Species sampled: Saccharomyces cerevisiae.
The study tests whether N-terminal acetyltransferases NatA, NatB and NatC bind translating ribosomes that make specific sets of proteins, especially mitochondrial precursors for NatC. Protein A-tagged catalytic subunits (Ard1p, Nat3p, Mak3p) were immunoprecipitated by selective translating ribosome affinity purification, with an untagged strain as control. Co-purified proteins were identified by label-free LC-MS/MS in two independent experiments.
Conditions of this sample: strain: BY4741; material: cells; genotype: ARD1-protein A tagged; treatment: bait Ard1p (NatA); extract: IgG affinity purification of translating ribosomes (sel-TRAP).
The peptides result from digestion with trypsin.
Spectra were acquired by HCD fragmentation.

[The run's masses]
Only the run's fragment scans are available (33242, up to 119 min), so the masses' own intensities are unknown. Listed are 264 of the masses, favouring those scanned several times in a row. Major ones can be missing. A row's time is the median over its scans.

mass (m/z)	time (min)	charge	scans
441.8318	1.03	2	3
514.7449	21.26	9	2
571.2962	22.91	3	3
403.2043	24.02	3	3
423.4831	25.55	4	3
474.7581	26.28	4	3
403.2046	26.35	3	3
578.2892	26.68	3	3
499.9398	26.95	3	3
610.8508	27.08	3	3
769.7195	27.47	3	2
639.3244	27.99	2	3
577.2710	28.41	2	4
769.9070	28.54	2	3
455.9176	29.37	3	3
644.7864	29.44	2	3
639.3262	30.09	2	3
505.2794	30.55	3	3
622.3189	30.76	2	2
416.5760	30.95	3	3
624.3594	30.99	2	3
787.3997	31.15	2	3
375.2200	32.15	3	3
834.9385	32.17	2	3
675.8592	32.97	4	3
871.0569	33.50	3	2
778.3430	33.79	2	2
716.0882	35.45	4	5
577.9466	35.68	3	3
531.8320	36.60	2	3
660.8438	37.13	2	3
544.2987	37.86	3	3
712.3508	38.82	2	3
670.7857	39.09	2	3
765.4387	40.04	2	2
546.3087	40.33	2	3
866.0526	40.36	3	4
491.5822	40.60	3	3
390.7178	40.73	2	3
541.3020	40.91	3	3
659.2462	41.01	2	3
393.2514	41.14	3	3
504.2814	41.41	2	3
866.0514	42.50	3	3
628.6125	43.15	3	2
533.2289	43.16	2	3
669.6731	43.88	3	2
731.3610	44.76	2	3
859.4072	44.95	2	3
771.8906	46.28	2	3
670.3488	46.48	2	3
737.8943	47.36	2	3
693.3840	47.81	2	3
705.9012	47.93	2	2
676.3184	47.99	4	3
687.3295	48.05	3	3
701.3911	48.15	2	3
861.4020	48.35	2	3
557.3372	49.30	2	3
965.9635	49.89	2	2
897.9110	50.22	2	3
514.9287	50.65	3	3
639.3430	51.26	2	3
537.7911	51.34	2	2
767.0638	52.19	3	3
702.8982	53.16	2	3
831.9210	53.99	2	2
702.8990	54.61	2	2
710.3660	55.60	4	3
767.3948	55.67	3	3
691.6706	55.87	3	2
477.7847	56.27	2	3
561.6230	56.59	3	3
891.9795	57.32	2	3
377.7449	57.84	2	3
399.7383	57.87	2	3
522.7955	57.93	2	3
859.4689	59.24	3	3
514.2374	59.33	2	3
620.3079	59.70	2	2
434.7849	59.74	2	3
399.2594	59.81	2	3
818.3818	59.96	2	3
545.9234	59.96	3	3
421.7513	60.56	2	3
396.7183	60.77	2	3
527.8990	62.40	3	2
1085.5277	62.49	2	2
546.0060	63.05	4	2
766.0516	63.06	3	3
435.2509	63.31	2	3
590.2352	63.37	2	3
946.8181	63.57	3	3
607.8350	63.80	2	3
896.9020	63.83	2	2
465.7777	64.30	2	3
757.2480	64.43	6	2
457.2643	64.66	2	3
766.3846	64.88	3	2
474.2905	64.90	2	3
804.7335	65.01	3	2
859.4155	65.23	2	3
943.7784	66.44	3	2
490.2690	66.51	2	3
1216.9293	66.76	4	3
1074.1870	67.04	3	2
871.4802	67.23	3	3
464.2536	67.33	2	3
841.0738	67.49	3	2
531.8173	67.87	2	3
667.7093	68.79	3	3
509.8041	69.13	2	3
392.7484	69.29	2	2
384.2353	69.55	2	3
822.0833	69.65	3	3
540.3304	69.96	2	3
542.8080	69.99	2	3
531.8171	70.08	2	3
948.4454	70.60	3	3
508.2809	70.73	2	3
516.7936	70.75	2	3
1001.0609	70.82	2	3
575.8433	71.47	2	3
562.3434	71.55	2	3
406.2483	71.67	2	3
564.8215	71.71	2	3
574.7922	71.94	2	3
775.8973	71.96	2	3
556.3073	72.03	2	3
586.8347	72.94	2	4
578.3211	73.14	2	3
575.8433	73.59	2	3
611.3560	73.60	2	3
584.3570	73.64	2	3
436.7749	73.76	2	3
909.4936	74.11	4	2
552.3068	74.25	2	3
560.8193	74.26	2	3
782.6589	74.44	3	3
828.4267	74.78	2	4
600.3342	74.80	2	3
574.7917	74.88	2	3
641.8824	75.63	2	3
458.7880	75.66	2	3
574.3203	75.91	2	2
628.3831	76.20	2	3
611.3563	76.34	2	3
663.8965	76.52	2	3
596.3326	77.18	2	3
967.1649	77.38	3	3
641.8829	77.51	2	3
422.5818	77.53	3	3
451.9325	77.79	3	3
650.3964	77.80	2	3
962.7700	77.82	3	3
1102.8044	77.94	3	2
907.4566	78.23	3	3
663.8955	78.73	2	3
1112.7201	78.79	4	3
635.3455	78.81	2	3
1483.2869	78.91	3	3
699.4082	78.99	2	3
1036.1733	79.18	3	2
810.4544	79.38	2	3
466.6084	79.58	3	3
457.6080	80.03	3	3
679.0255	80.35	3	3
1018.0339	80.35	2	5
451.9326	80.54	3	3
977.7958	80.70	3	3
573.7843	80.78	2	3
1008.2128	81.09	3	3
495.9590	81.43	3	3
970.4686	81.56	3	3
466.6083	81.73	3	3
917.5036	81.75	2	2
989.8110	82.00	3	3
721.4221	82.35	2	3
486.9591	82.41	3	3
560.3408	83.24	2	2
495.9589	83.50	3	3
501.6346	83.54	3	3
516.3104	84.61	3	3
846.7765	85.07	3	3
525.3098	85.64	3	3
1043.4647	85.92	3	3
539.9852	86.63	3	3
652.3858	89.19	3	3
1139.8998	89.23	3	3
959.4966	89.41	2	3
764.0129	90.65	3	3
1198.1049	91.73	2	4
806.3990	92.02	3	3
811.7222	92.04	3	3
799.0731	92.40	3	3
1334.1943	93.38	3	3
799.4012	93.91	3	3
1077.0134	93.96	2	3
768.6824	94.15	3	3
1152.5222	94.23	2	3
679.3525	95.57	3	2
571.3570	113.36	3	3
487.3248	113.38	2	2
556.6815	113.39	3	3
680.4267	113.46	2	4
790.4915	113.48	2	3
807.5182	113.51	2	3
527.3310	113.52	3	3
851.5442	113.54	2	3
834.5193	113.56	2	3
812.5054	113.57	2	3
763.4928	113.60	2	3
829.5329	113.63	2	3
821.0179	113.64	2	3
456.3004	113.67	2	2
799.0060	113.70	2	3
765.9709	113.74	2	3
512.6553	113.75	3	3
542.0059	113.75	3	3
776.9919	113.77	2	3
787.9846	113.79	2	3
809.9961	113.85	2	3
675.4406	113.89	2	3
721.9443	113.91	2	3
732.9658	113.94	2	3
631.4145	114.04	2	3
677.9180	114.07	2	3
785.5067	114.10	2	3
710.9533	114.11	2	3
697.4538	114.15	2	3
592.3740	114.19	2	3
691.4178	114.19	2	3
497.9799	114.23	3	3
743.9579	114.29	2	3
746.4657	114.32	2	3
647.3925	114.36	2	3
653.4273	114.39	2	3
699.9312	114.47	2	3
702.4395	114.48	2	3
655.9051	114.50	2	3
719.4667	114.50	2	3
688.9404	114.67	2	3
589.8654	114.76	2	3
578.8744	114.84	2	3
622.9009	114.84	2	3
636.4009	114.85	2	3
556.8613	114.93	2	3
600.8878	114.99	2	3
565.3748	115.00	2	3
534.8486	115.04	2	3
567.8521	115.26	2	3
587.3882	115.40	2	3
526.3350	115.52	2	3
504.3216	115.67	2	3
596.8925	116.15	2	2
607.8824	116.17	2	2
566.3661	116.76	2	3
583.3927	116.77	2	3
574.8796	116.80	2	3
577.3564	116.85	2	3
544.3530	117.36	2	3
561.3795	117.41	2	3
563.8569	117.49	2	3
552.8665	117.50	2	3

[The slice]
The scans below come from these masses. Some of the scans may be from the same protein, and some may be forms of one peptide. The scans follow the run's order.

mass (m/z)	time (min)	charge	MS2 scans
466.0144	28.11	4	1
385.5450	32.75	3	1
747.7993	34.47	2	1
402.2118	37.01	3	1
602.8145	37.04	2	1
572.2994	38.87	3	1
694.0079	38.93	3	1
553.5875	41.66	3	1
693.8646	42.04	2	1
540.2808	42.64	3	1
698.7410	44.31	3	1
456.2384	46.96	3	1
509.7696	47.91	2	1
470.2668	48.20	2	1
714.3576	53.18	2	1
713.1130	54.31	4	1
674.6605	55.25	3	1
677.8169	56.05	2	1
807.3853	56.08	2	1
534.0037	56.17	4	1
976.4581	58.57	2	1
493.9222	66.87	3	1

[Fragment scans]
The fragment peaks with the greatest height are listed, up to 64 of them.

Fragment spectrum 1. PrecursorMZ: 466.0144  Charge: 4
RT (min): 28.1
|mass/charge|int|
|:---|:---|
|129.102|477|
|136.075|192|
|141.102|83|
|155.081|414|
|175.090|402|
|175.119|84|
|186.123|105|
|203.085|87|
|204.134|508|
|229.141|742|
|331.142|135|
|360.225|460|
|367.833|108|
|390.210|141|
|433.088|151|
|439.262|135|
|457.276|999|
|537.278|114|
Fragment annotation:
m/z 204.134: y2 +GK
m/z 360.225: y4 +GV
m/z 457.276: y5 +P
m/z 229.141: y5++
m/z 203.085: b2 +AM
m/z 331.142: b3 +Q
m/z 129.102: y1-H2O
m/z 186.123: y2-H2O
m/z 175.090: a2
m/z 155.081: int(PG)
ID: AMQVHKPILLEGSPGVGK
Estimated confidence: high
Protein: Midasin (MDN1, Q12019)

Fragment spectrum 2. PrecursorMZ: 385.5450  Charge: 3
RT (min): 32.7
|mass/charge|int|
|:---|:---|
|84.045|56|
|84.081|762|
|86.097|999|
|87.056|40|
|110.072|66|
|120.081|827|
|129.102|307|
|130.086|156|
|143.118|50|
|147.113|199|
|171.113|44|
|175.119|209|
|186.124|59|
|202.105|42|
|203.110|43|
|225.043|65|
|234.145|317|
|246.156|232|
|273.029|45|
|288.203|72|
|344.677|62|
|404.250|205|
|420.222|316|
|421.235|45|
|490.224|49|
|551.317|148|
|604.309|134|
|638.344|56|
Fragment annotation:
m/z 147.113: y1 +K
m/z 234.145: y2 +S
m/z 404.250: y4 +GL
m/z 551.317: y5 +F
m/z 638.344: y6 +S
m/z 186.124: b2 +KG
m/z 420.222: b4 +SF
m/z 604.309: b6 +PS
m/z 129.102: y1-H2O
m/z 130.086: y1-NH3
m/z 202.105: b4-NH3++
m/z 143.118: int(GL-CO)
m/z 171.113: int(GL)
m/z 84.081: imm. K-NH3
m/z 86.097: imm. L/I
m/z 120.081: imm. F
ID: KGSFPSFGLSK
Estimated confidence: very high
Protein: ATP-dependent RNA helicase DBP10 (DBP10, Q12389)

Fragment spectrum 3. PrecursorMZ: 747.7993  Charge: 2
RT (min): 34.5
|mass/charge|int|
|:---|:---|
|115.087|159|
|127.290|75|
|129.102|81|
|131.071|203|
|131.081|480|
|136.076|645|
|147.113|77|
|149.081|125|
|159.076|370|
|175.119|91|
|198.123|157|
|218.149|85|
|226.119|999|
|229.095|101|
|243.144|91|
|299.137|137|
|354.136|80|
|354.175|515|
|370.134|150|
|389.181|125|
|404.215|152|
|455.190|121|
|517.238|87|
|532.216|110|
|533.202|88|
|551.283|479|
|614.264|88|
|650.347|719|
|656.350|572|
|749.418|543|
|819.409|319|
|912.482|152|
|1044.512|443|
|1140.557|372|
Fragment annotation: no assignments
ID: no peptide assigned

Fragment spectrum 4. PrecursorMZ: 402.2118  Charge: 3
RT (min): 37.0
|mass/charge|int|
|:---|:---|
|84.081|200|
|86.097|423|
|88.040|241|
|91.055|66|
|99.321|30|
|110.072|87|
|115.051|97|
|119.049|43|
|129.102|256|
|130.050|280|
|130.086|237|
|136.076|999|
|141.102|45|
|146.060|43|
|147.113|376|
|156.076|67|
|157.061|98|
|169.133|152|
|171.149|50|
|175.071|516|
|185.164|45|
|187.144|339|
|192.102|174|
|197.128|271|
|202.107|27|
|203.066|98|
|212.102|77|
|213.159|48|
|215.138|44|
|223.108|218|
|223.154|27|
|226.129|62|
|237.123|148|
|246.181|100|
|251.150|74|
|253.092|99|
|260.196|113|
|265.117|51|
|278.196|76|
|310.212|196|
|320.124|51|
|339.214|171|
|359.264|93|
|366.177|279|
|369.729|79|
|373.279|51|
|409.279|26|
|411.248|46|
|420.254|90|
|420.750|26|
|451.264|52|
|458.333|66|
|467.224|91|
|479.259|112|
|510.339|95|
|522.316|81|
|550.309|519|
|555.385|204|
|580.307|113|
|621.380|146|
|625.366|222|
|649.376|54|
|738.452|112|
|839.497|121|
Fragment annotation:
m/z 147.113: y1 +K
m/z 260.196: y2 +I
m/z 373.279: y3 +I
m/z 187.144: y3++
m/z 510.339: y4 +H
m/z 625.366: y5 +D
m/z 738.452: y6 +L
m/z 369.729: y6++
m/z 839.497: y7 +T
m/z 420.254: y7++
m/z 203.066: b2 +DS
m/z 129.102: y1-H2O
m/z 130.086: y1-NH3
m/z 411.248: y7-H2O++
m/z 88.040: a1
m/z 175.071: a2
m/z 197.128: int(TL-H2O)
m/z 215.138: int(TL)
m/z 223.154: int(HI-CO)
m/z 237.123: int(YT-CO)
m/z 251.150: int(HI)
m/z 253.092: int(DH)
m/z 265.117: int(YT)
m/z 366.177: int(LDH)
m/z 467.224: int(TLDH)
m/z 479.259: int(LDHI)
m/z 84.081: imm. K-NH3
m/z 86.097: imm. L/I
m/z 110.072: imm. H
m/z 136.076: imm. Y
ID: DSYTLDHIIK
Estimated confidence: very high
Protein: Pescadillo homolog (NOP7, P53261)

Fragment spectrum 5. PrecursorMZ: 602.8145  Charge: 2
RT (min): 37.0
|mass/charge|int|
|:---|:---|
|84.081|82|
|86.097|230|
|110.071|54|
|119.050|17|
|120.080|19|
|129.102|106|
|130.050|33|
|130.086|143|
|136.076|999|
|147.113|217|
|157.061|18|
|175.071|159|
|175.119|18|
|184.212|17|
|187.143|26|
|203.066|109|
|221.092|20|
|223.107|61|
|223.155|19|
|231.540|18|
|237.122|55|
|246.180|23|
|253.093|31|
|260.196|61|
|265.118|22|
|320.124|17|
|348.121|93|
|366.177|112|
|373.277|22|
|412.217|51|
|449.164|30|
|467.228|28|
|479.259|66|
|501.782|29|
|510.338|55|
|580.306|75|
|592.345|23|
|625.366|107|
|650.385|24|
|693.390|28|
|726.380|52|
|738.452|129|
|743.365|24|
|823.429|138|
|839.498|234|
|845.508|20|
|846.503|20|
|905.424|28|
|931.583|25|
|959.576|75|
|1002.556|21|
Same neutral mass as scan 4, in a different charge state and at about the same time. Shared peaks include scan 4's b2, y1, y2, y3, y4, y5, y6 and y7.
Fragment annotation:
m/z 147.113: y1 +K
m/z 260.196: y2 +I
m/z 373.277: y3 +I
m/z 510.338: y4 +H
m/z 625.366: y5 +D
m/z 738.452: y6 +L
m/z 839.498: y7 +T
m/z 1002.556: y8 +Y
m/z 501.782: y8++
m/z 203.066: b2 +DS
m/z 129.102: y1-H2O
m/z 130.086: y1-NH3
m/z 348.121: b3-H2O
m/z 449.164: b4-H2O
m/z 175.071: a2
m/z 237.122: int(YT-CO)
m/z 253.093: int(DH)
m/z 265.118: int(YT)
m/z 366.177: int(LDH)
m/z 479.259: int(LDHI)
m/z 84.081: imm. K-NH3
m/z 86.097: imm. L/I
m/z 110.071: imm. H
m/z 136.076: imm. Y
ID: DSYTLDHIIK
Estimated confidence: very high
Protein: Pescadillo homolog (NOP7, P53261)

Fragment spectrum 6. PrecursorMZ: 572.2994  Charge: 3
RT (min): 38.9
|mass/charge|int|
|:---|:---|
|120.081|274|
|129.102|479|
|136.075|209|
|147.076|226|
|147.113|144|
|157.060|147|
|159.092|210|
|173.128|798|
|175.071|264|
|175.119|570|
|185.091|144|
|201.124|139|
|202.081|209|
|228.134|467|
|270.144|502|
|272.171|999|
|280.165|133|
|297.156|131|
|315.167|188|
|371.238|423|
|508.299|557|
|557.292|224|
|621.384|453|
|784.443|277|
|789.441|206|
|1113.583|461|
Fragment annotation:
m/z 175.119: y1 +R
m/z 272.171: y2 +P
m/z 371.238: y3 +V
m/z 508.299: y4 +H
m/z 621.384: y5 +L
m/z 784.443: y6 +Y
m/z 1113.583: y10
m/z 557.292: y10++
m/z 175.071: b2 +SS
m/z 157.060: b2-H2O
m/z 270.144: b3-H2O
m/z 147.076: a2
m/z 173.128: int(SL-CO)
m/z 201.124: int(SL)
m/z 202.081: int(NS)
m/z 228.134: int(LN)
m/z 297.156: int(SLN-H2O)
m/z 315.167: int(SLN)
m/z 136.075: imm. Y
ID: SSLNSLGNSAYLHVPR
Estimated confidence: very high
Protein: Cell division control protein 25 (CDC25, P04821)

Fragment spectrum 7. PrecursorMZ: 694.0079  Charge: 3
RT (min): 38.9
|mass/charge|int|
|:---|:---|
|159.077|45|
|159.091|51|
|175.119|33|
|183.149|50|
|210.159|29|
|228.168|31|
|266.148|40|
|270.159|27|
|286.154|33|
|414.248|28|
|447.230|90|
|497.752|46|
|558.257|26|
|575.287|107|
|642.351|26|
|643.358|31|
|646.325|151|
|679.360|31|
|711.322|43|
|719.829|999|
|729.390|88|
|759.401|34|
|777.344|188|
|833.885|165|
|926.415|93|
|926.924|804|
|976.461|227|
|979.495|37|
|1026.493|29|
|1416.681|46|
Fragment annotation: no assignments
ID: no peptide assigned

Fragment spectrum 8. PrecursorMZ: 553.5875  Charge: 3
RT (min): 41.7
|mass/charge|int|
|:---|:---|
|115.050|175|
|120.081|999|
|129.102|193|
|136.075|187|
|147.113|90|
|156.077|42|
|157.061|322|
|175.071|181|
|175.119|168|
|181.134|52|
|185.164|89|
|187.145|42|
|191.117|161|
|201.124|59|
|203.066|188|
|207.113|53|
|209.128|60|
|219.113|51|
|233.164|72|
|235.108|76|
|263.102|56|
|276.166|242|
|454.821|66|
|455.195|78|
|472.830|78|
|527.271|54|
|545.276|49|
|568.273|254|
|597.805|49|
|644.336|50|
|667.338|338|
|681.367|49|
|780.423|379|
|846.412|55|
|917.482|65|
Fragment annotation:
m/z 175.119: y1 +R
m/z 276.166: y2 +T
m/z 568.273: y4 +YE
m/z 667.338: y5 +V
m/z 780.423: y6 +L
m/z 917.482: y7 +H
m/z 597.805: y9++ +YN
m/z 203.066: b2 +SD
m/z 175.071: a2
m/z 235.108: int(DF-CO)
m/z 263.102: int(DF)
m/z 120.081: imm. F
m/z 136.075: imm. Y
ID: SDFDYNHLVYETR
Estimated confidence: very high
Protein: Elongator complex protein 1 (IKI3, Q06706)

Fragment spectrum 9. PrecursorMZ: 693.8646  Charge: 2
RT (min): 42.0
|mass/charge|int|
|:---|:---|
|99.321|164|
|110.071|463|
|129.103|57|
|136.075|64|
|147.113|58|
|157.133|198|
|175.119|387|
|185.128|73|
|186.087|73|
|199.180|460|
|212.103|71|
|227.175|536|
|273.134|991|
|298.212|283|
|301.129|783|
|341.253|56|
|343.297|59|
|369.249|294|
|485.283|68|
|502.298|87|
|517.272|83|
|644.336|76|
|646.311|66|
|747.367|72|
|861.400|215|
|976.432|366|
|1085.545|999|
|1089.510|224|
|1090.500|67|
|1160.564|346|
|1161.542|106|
Fragment annotation:
m/z 175.119: y1 +R
m/z 517.272: y4 +LND
m/z 646.311: y5 +E
m/z 747.367: y6 +T
m/z 861.400: y7 +N
m/z 976.432: y8 +D
m/z 1089.510: y9 +L
m/z 1160.564: y10 +A
m/z 227.175: b2 +IL
m/z 298.212: b3 +A
m/z 199.180: a2
ID: ILALDNTELNDR
Estimated confidence: very high
Protein: eIF-2-alpha kinase activator GCN1 (GCN1, P33892)

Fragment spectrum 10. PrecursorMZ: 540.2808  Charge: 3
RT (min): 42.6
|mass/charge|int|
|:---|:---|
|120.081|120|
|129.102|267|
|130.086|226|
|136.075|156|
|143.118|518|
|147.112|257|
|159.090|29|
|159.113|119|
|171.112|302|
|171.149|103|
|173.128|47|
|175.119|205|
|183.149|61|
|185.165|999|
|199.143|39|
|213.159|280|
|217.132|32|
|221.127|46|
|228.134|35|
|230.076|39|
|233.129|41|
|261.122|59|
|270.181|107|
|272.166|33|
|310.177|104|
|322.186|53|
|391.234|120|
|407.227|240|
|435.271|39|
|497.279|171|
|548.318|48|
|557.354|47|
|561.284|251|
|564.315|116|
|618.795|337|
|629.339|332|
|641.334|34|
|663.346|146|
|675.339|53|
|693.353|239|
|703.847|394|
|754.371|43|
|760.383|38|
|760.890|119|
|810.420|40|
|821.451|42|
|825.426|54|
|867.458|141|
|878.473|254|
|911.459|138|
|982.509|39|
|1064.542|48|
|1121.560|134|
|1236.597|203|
Fragment annotation: no assignments
ID: none found

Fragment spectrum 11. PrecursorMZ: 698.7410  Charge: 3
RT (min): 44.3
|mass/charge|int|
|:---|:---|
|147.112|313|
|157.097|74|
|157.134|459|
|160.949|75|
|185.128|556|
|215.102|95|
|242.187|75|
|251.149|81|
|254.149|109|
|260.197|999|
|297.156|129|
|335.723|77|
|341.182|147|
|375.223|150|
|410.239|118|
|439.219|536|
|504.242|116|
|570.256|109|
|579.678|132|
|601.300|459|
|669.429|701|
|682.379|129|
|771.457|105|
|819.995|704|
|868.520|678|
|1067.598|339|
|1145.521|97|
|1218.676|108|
Fragment annotation:
m/z 147.112: y1 +K
m/z 260.197: y2 +L
m/z 669.429: y6
m/z 1218.676: y11
m/z 771.457: y14++ +PLI
m/z 819.995: y15++ +P
m/z 868.520: y16++ +P
m/z 185.128: b2 +IA
m/z 242.187: y2-H2O
m/z 254.149: b3-H2O
m/z 341.182: b4-H2O
m/z 157.134: a2
m/z 251.149: int(IH)
m/z 297.156: int(PAQ)
m/z 410.239: int(PAQL)
ID: IASSPPPLIHNQAVPAQLLK
Estimated confidence: high
Protein: Peflin (PEF1, P53238)

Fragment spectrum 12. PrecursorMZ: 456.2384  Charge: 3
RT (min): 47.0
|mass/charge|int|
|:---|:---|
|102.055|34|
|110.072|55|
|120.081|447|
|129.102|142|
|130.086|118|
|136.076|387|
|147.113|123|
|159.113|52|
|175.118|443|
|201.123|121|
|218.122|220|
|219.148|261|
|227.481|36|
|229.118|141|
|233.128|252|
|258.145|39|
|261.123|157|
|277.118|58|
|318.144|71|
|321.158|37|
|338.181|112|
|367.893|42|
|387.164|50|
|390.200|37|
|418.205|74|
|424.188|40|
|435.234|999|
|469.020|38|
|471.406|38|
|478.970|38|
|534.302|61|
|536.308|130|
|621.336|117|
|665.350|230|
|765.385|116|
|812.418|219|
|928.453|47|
Fragment annotation:
m/z 175.118: y1 +R
m/z 338.181: y2 +Y
m/z 435.234: y3 +P
m/z 218.122: y3++
m/z 534.302: y4 +V
m/z 621.336: y5 +S
m/z 765.385: y7 +GS
m/z 928.453: y8 +Y
m/z 229.118: b2 +LD
m/z 321.158: y2-NH3
m/z 418.205: y3-NH3
m/z 201.123: a2
m/z 233.128: int(PY-CO)
m/z 261.123: int(PY)
m/z 318.144: int(PYG)
m/z 136.076: imm. Y
ID: LDIPYGSSVPYR
Estimated confidence: very high
Protein: Probable mannosyltransferase KTR3 (KTR3, P38130)

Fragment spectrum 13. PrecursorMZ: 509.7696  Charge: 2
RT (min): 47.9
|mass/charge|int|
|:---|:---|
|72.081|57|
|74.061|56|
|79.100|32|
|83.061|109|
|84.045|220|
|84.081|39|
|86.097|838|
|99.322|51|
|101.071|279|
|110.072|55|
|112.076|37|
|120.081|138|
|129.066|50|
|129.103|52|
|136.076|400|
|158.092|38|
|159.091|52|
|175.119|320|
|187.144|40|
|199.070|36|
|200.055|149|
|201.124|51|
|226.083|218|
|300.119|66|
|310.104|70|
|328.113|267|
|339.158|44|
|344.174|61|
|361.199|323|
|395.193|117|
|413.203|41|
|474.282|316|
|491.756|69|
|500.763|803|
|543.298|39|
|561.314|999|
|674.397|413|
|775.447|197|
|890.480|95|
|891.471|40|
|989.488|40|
Fragment annotation:
m/z 175.119: y1 +R
m/z 361.199: y2 +W
m/z 474.282: y3 +I
m/z 561.314: y4 +S
m/z 674.397: y5 +I
m/z 775.447: y6 +T
m/z 158.092: y1-NH3
m/z 344.174: y2-NH3
m/z 543.298: y4-H2O
m/z 226.083: b3-H2O
m/z 500.763: prec-H2O++
m/z 201.124: int(IS)
m/z 74.061: imm. T
m/z 86.097: imm. L/I
m/z 159.091: imm. W
ID: ADGTISIWR
Estimated confidence: high
Alternatives: AGDTISIWR [very low]
The peaks leave doubt about the order of one residue pair.
Protein: Elongator complex protein 2 (ELP2, P42935)

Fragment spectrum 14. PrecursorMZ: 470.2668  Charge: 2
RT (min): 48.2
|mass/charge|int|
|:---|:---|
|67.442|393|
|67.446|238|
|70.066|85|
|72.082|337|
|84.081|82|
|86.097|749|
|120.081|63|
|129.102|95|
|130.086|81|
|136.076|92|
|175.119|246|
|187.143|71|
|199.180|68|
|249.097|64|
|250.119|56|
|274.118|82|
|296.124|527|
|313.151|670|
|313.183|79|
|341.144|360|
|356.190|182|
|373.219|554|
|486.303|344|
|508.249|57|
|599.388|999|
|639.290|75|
Fragment annotation:
m/z 175.119: y1 +R
m/z 486.303: y4 +TIP
m/z 599.388: y5 +I
m/z 341.144: b3 +NPE
m/z 313.151: a3
m/z 70.066: imm. P
m/z 86.097: imm. L/I
ID: NPEITIPR
Estimated confidence: very low
Protein: Endoribonuclease YSH1 (YSH1, Q06224), if the peptide is right

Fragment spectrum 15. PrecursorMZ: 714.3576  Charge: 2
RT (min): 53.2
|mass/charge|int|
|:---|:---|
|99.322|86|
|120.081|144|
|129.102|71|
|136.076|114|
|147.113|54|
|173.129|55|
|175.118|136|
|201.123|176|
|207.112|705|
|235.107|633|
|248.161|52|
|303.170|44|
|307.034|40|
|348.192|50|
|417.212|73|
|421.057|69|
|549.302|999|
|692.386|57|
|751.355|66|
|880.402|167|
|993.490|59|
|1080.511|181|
Fragment annotation:
m/z 147.113: y1 +K
m/z 248.161: y2 +T
m/z 549.302: y5 +PGF
m/z 751.355: y7 +SD
m/z 880.402: y8 +E
m/z 993.490: y9 +L
m/z 1080.511: y10 +S
m/z 235.107: b2 +SF
m/z 348.192: b3 +L
m/z 129.102: y1-H2O
m/z 417.212: b4-H2O
m/z 207.112: a2
m/z 173.129: int(LS-CO)
m/z 201.123: int(LS)
m/z 120.081: imm. F
ID: SFLSLESDPGFTK
Estimated confidence: very high
Protein: Ribosome quality control complex subunit 1 (RQC1, Q05468)

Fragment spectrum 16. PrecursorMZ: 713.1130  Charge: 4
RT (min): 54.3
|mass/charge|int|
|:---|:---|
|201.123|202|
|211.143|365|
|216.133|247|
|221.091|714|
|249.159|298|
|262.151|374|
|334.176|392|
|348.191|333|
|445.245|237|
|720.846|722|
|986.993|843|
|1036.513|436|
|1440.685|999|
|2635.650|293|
Fragment annotation:
m/z 262.151: y2 +SR
m/z 1440.685: y12
m/z 720.846: y12++
m/z 1036.513: y18++
m/z 221.091: b2 +YG
m/z 334.176: b3 +I
m/z 201.123: int(IS)
m/z 211.143: int(PL)
m/z 216.133: int(SK)
m/z 445.245: int(SPLF)
ID: YGISPLFVSMVSKPSEQHVQIMESR
Estimated confidence: high
Protein: Large ribosomal subunit protein mL58 (MRPL20, P22354)

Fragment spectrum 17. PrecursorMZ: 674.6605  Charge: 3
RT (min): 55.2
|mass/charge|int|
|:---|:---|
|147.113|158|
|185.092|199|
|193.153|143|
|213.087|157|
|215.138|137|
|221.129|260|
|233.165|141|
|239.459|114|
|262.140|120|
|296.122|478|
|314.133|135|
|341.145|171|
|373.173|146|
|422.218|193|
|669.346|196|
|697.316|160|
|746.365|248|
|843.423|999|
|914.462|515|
Fragment annotation:
m/z 147.113: y1 +K
m/z 262.140: y2 +D
m/z 746.365: y7
m/z 843.423: y8 +P
m/z 422.218: y8++
m/z 914.462: y9 +A
m/z 213.087: b2 +DP
m/z 314.133: b3 +T
m/z 373.173: y3-NH3
m/z 296.122: b3-H2O
m/z 185.092: a2
m/z 341.145: int(PAGD)
ID: DPTFFLSHYAPAGDIQDK
Estimated confidence: high
Protein: ATP-dependent RNA helicase DBP10 (DBP10, Q12389)

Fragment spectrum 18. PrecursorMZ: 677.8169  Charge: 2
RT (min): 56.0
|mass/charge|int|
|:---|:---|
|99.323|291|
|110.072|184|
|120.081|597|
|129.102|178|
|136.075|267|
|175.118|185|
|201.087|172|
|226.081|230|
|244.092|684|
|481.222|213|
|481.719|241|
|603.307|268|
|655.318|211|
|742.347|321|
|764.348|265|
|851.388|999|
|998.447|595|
Fragment annotation:
m/z 175.118: y1 +R
m/z 764.348: y6
m/z 851.388: y7 +S
m/z 998.447: y8 +F
m/z 244.092: b2 +EN
m/z 226.081: b2-H2O
m/z 120.081: imm. F
ID: ENIFSMMNNVR
Estimated confidence: very high
Protein: Ribosome quality control complex subunit 1 (RQC1, Q05468)

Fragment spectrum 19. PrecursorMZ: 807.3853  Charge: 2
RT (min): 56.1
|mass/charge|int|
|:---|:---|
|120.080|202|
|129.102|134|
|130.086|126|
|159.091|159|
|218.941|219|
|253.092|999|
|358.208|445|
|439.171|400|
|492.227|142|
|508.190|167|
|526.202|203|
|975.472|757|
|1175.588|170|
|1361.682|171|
Fragment annotation:
m/z 492.227: y4
m/z 975.472: y8
m/z 1175.588: y10 +SI
m/z 253.092: b2 +DH
m/z 439.171: b3 +W
m/z 526.202: b4 +S
m/z 129.102: y1-H2O
m/z 130.086: y1-NH3
m/z 508.190: b4-H2O
m/z 159.091: imm. W
ID: DHWSIPSWIDTEK
Estimated confidence: high
Protein: Probable mannosyltransferase KTR3 (KTR3, P38130)

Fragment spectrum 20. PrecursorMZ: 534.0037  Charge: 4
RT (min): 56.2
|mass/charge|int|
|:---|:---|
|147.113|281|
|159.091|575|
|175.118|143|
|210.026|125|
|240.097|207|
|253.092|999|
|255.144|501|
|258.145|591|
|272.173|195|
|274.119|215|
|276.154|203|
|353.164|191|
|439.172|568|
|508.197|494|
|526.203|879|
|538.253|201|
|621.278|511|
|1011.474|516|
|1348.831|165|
Against scan 19, this peptide measures about 519.23 Da heavier. The peaks in common include that scan's b2, b3 and b4.
Fragment annotation:
m/z 147.113: y1 +K
m/z 276.154: y2 +E
m/z 538.253: y4 +FD
m/z 253.092: b2 +DH
m/z 439.172: b3 +W
m/z 526.203: b4 +S
m/z 258.145: y2-H2O
m/z 508.197: b4-H2O
m/z 621.278: b5-H2O
m/z 274.119: int(WS)
m/z 159.091: imm. W
ID: DHWSIPSWIDTEKFDEK
Estimated confidence: high
Protein: Probable mannosyltransferase KTR3 (KTR3, P38130)

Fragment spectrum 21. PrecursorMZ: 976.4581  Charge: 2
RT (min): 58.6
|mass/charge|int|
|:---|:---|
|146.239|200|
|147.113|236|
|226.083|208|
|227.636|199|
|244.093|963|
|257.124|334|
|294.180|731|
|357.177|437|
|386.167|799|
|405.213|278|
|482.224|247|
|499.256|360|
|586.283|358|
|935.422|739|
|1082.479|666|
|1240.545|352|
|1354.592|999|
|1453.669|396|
Fragment annotation:
m/z 147.113: y1 +K
m/z 294.180: y2 +F
m/z 586.283: y4 +YE
m/z 935.422: y7 +GYE
m/z 1082.479: y8 +F
m/z 1240.545: y10 +SA
m/z 1354.592: y11 +N
m/z 1453.669: y12 +V
m/z 257.124: b3 +AAN
m/z 386.167: b4 +E
m/z 499.256: b5 +L
m/z 405.213: y3-H2O
m/z 482.224: b5-NH3
m/z 226.083: int(NE-H2O)
m/z 244.093: int(NE)
m/z 357.177: int(NEL)
ID: AANELVNSAFGYEYEFK
Estimated confidence: very high
Protein: KH domain-containing protein YLL032C (YLL032C, Q07834)

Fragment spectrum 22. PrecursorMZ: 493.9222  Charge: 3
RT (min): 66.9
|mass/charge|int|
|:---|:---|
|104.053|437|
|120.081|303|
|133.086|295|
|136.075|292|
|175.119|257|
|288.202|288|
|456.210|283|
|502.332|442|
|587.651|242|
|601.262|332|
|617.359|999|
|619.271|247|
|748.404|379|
Fragment annotation:
m/z 175.119: y1 +R
m/z 288.202: y2 +L
m/z 502.332: y4 +TL
m/z 617.359: y5 +D
m/z 748.404: y6 +M
m/z 456.210: b4
m/z 619.271: b5 +Y
m/z 601.262: b5-H2O
m/z 104.053: imm. M
m/z 136.075: imm. Y
ID: TPEQYIMDTLLR
Estimated confidence: very high
Protein: U3 small nucleolar RNA-associated protein 12 (DIP2, Q12220)

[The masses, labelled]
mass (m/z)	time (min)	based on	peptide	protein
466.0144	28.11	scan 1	AMQVHKPILLEGSPGVGK	MDN1
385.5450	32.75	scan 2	KGSFPSFGLSK	DBP10
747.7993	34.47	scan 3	unknown	-
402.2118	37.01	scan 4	DSYTLDHIIK	NOP7
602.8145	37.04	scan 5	DSYTLDHIIK	NOP7
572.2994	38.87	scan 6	SSLNSLGNSAYLHVPR	CDC25
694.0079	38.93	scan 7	unknown	-
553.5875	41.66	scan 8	SDFDYNHLVYETR	IKI3
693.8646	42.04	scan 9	ILALDNTELNDR	GCN1
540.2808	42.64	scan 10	unknown	-
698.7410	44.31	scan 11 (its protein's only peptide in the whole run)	IASSPPPLIHNQAVPAQLLK	PEF1 (rests on one peptide)
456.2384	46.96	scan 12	LDIPYGSSVPYR	KTR3
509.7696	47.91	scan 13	ADGTISIWR	ELP2
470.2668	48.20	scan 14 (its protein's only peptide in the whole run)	NPEITIPR (only a guess)	YSH1, if the peptide is right (rests on one peptide)
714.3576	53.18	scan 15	SFLSLESDPGFTK	RQC1
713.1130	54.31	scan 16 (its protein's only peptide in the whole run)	YGISPLFVSMVSKPSEQHVQIMESR	MRPL20 (rests on one peptide)
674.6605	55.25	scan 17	DPTFFLSHYAPAGDIQDK	DBP10
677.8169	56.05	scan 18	ENIFSMMNNVR	RQC1
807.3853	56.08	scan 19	DHWSIPSWIDTEK	KTR3
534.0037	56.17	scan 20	DHWSIPSWIDTEKFDEK	KTR3
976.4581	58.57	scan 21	AANELVNSAFGYEYEFK	YLL032C
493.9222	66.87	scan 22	TPEQYIMDTLLR	DIP2

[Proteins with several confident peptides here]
- Scans 2 and 17: 2 peptides of ATP-dependent RNA helicase DBP10 (DBP10, Q12389). These scans cover residues 136-146 and 785-802 of its 995 residues.
- Scans 12, 19 and 20: 3 peptides of Probable mannosyltransferase KTR3 (KTR3, P38130). These scans cover residues 153-169 and 176-187 of its 404 residues.
- Scans 15 and 18: 2 peptides of Ribosome quality control complex subunit 1 (RQC1, Q05468). These scans cover residues 42-52 and 172-184 of its 723 residues.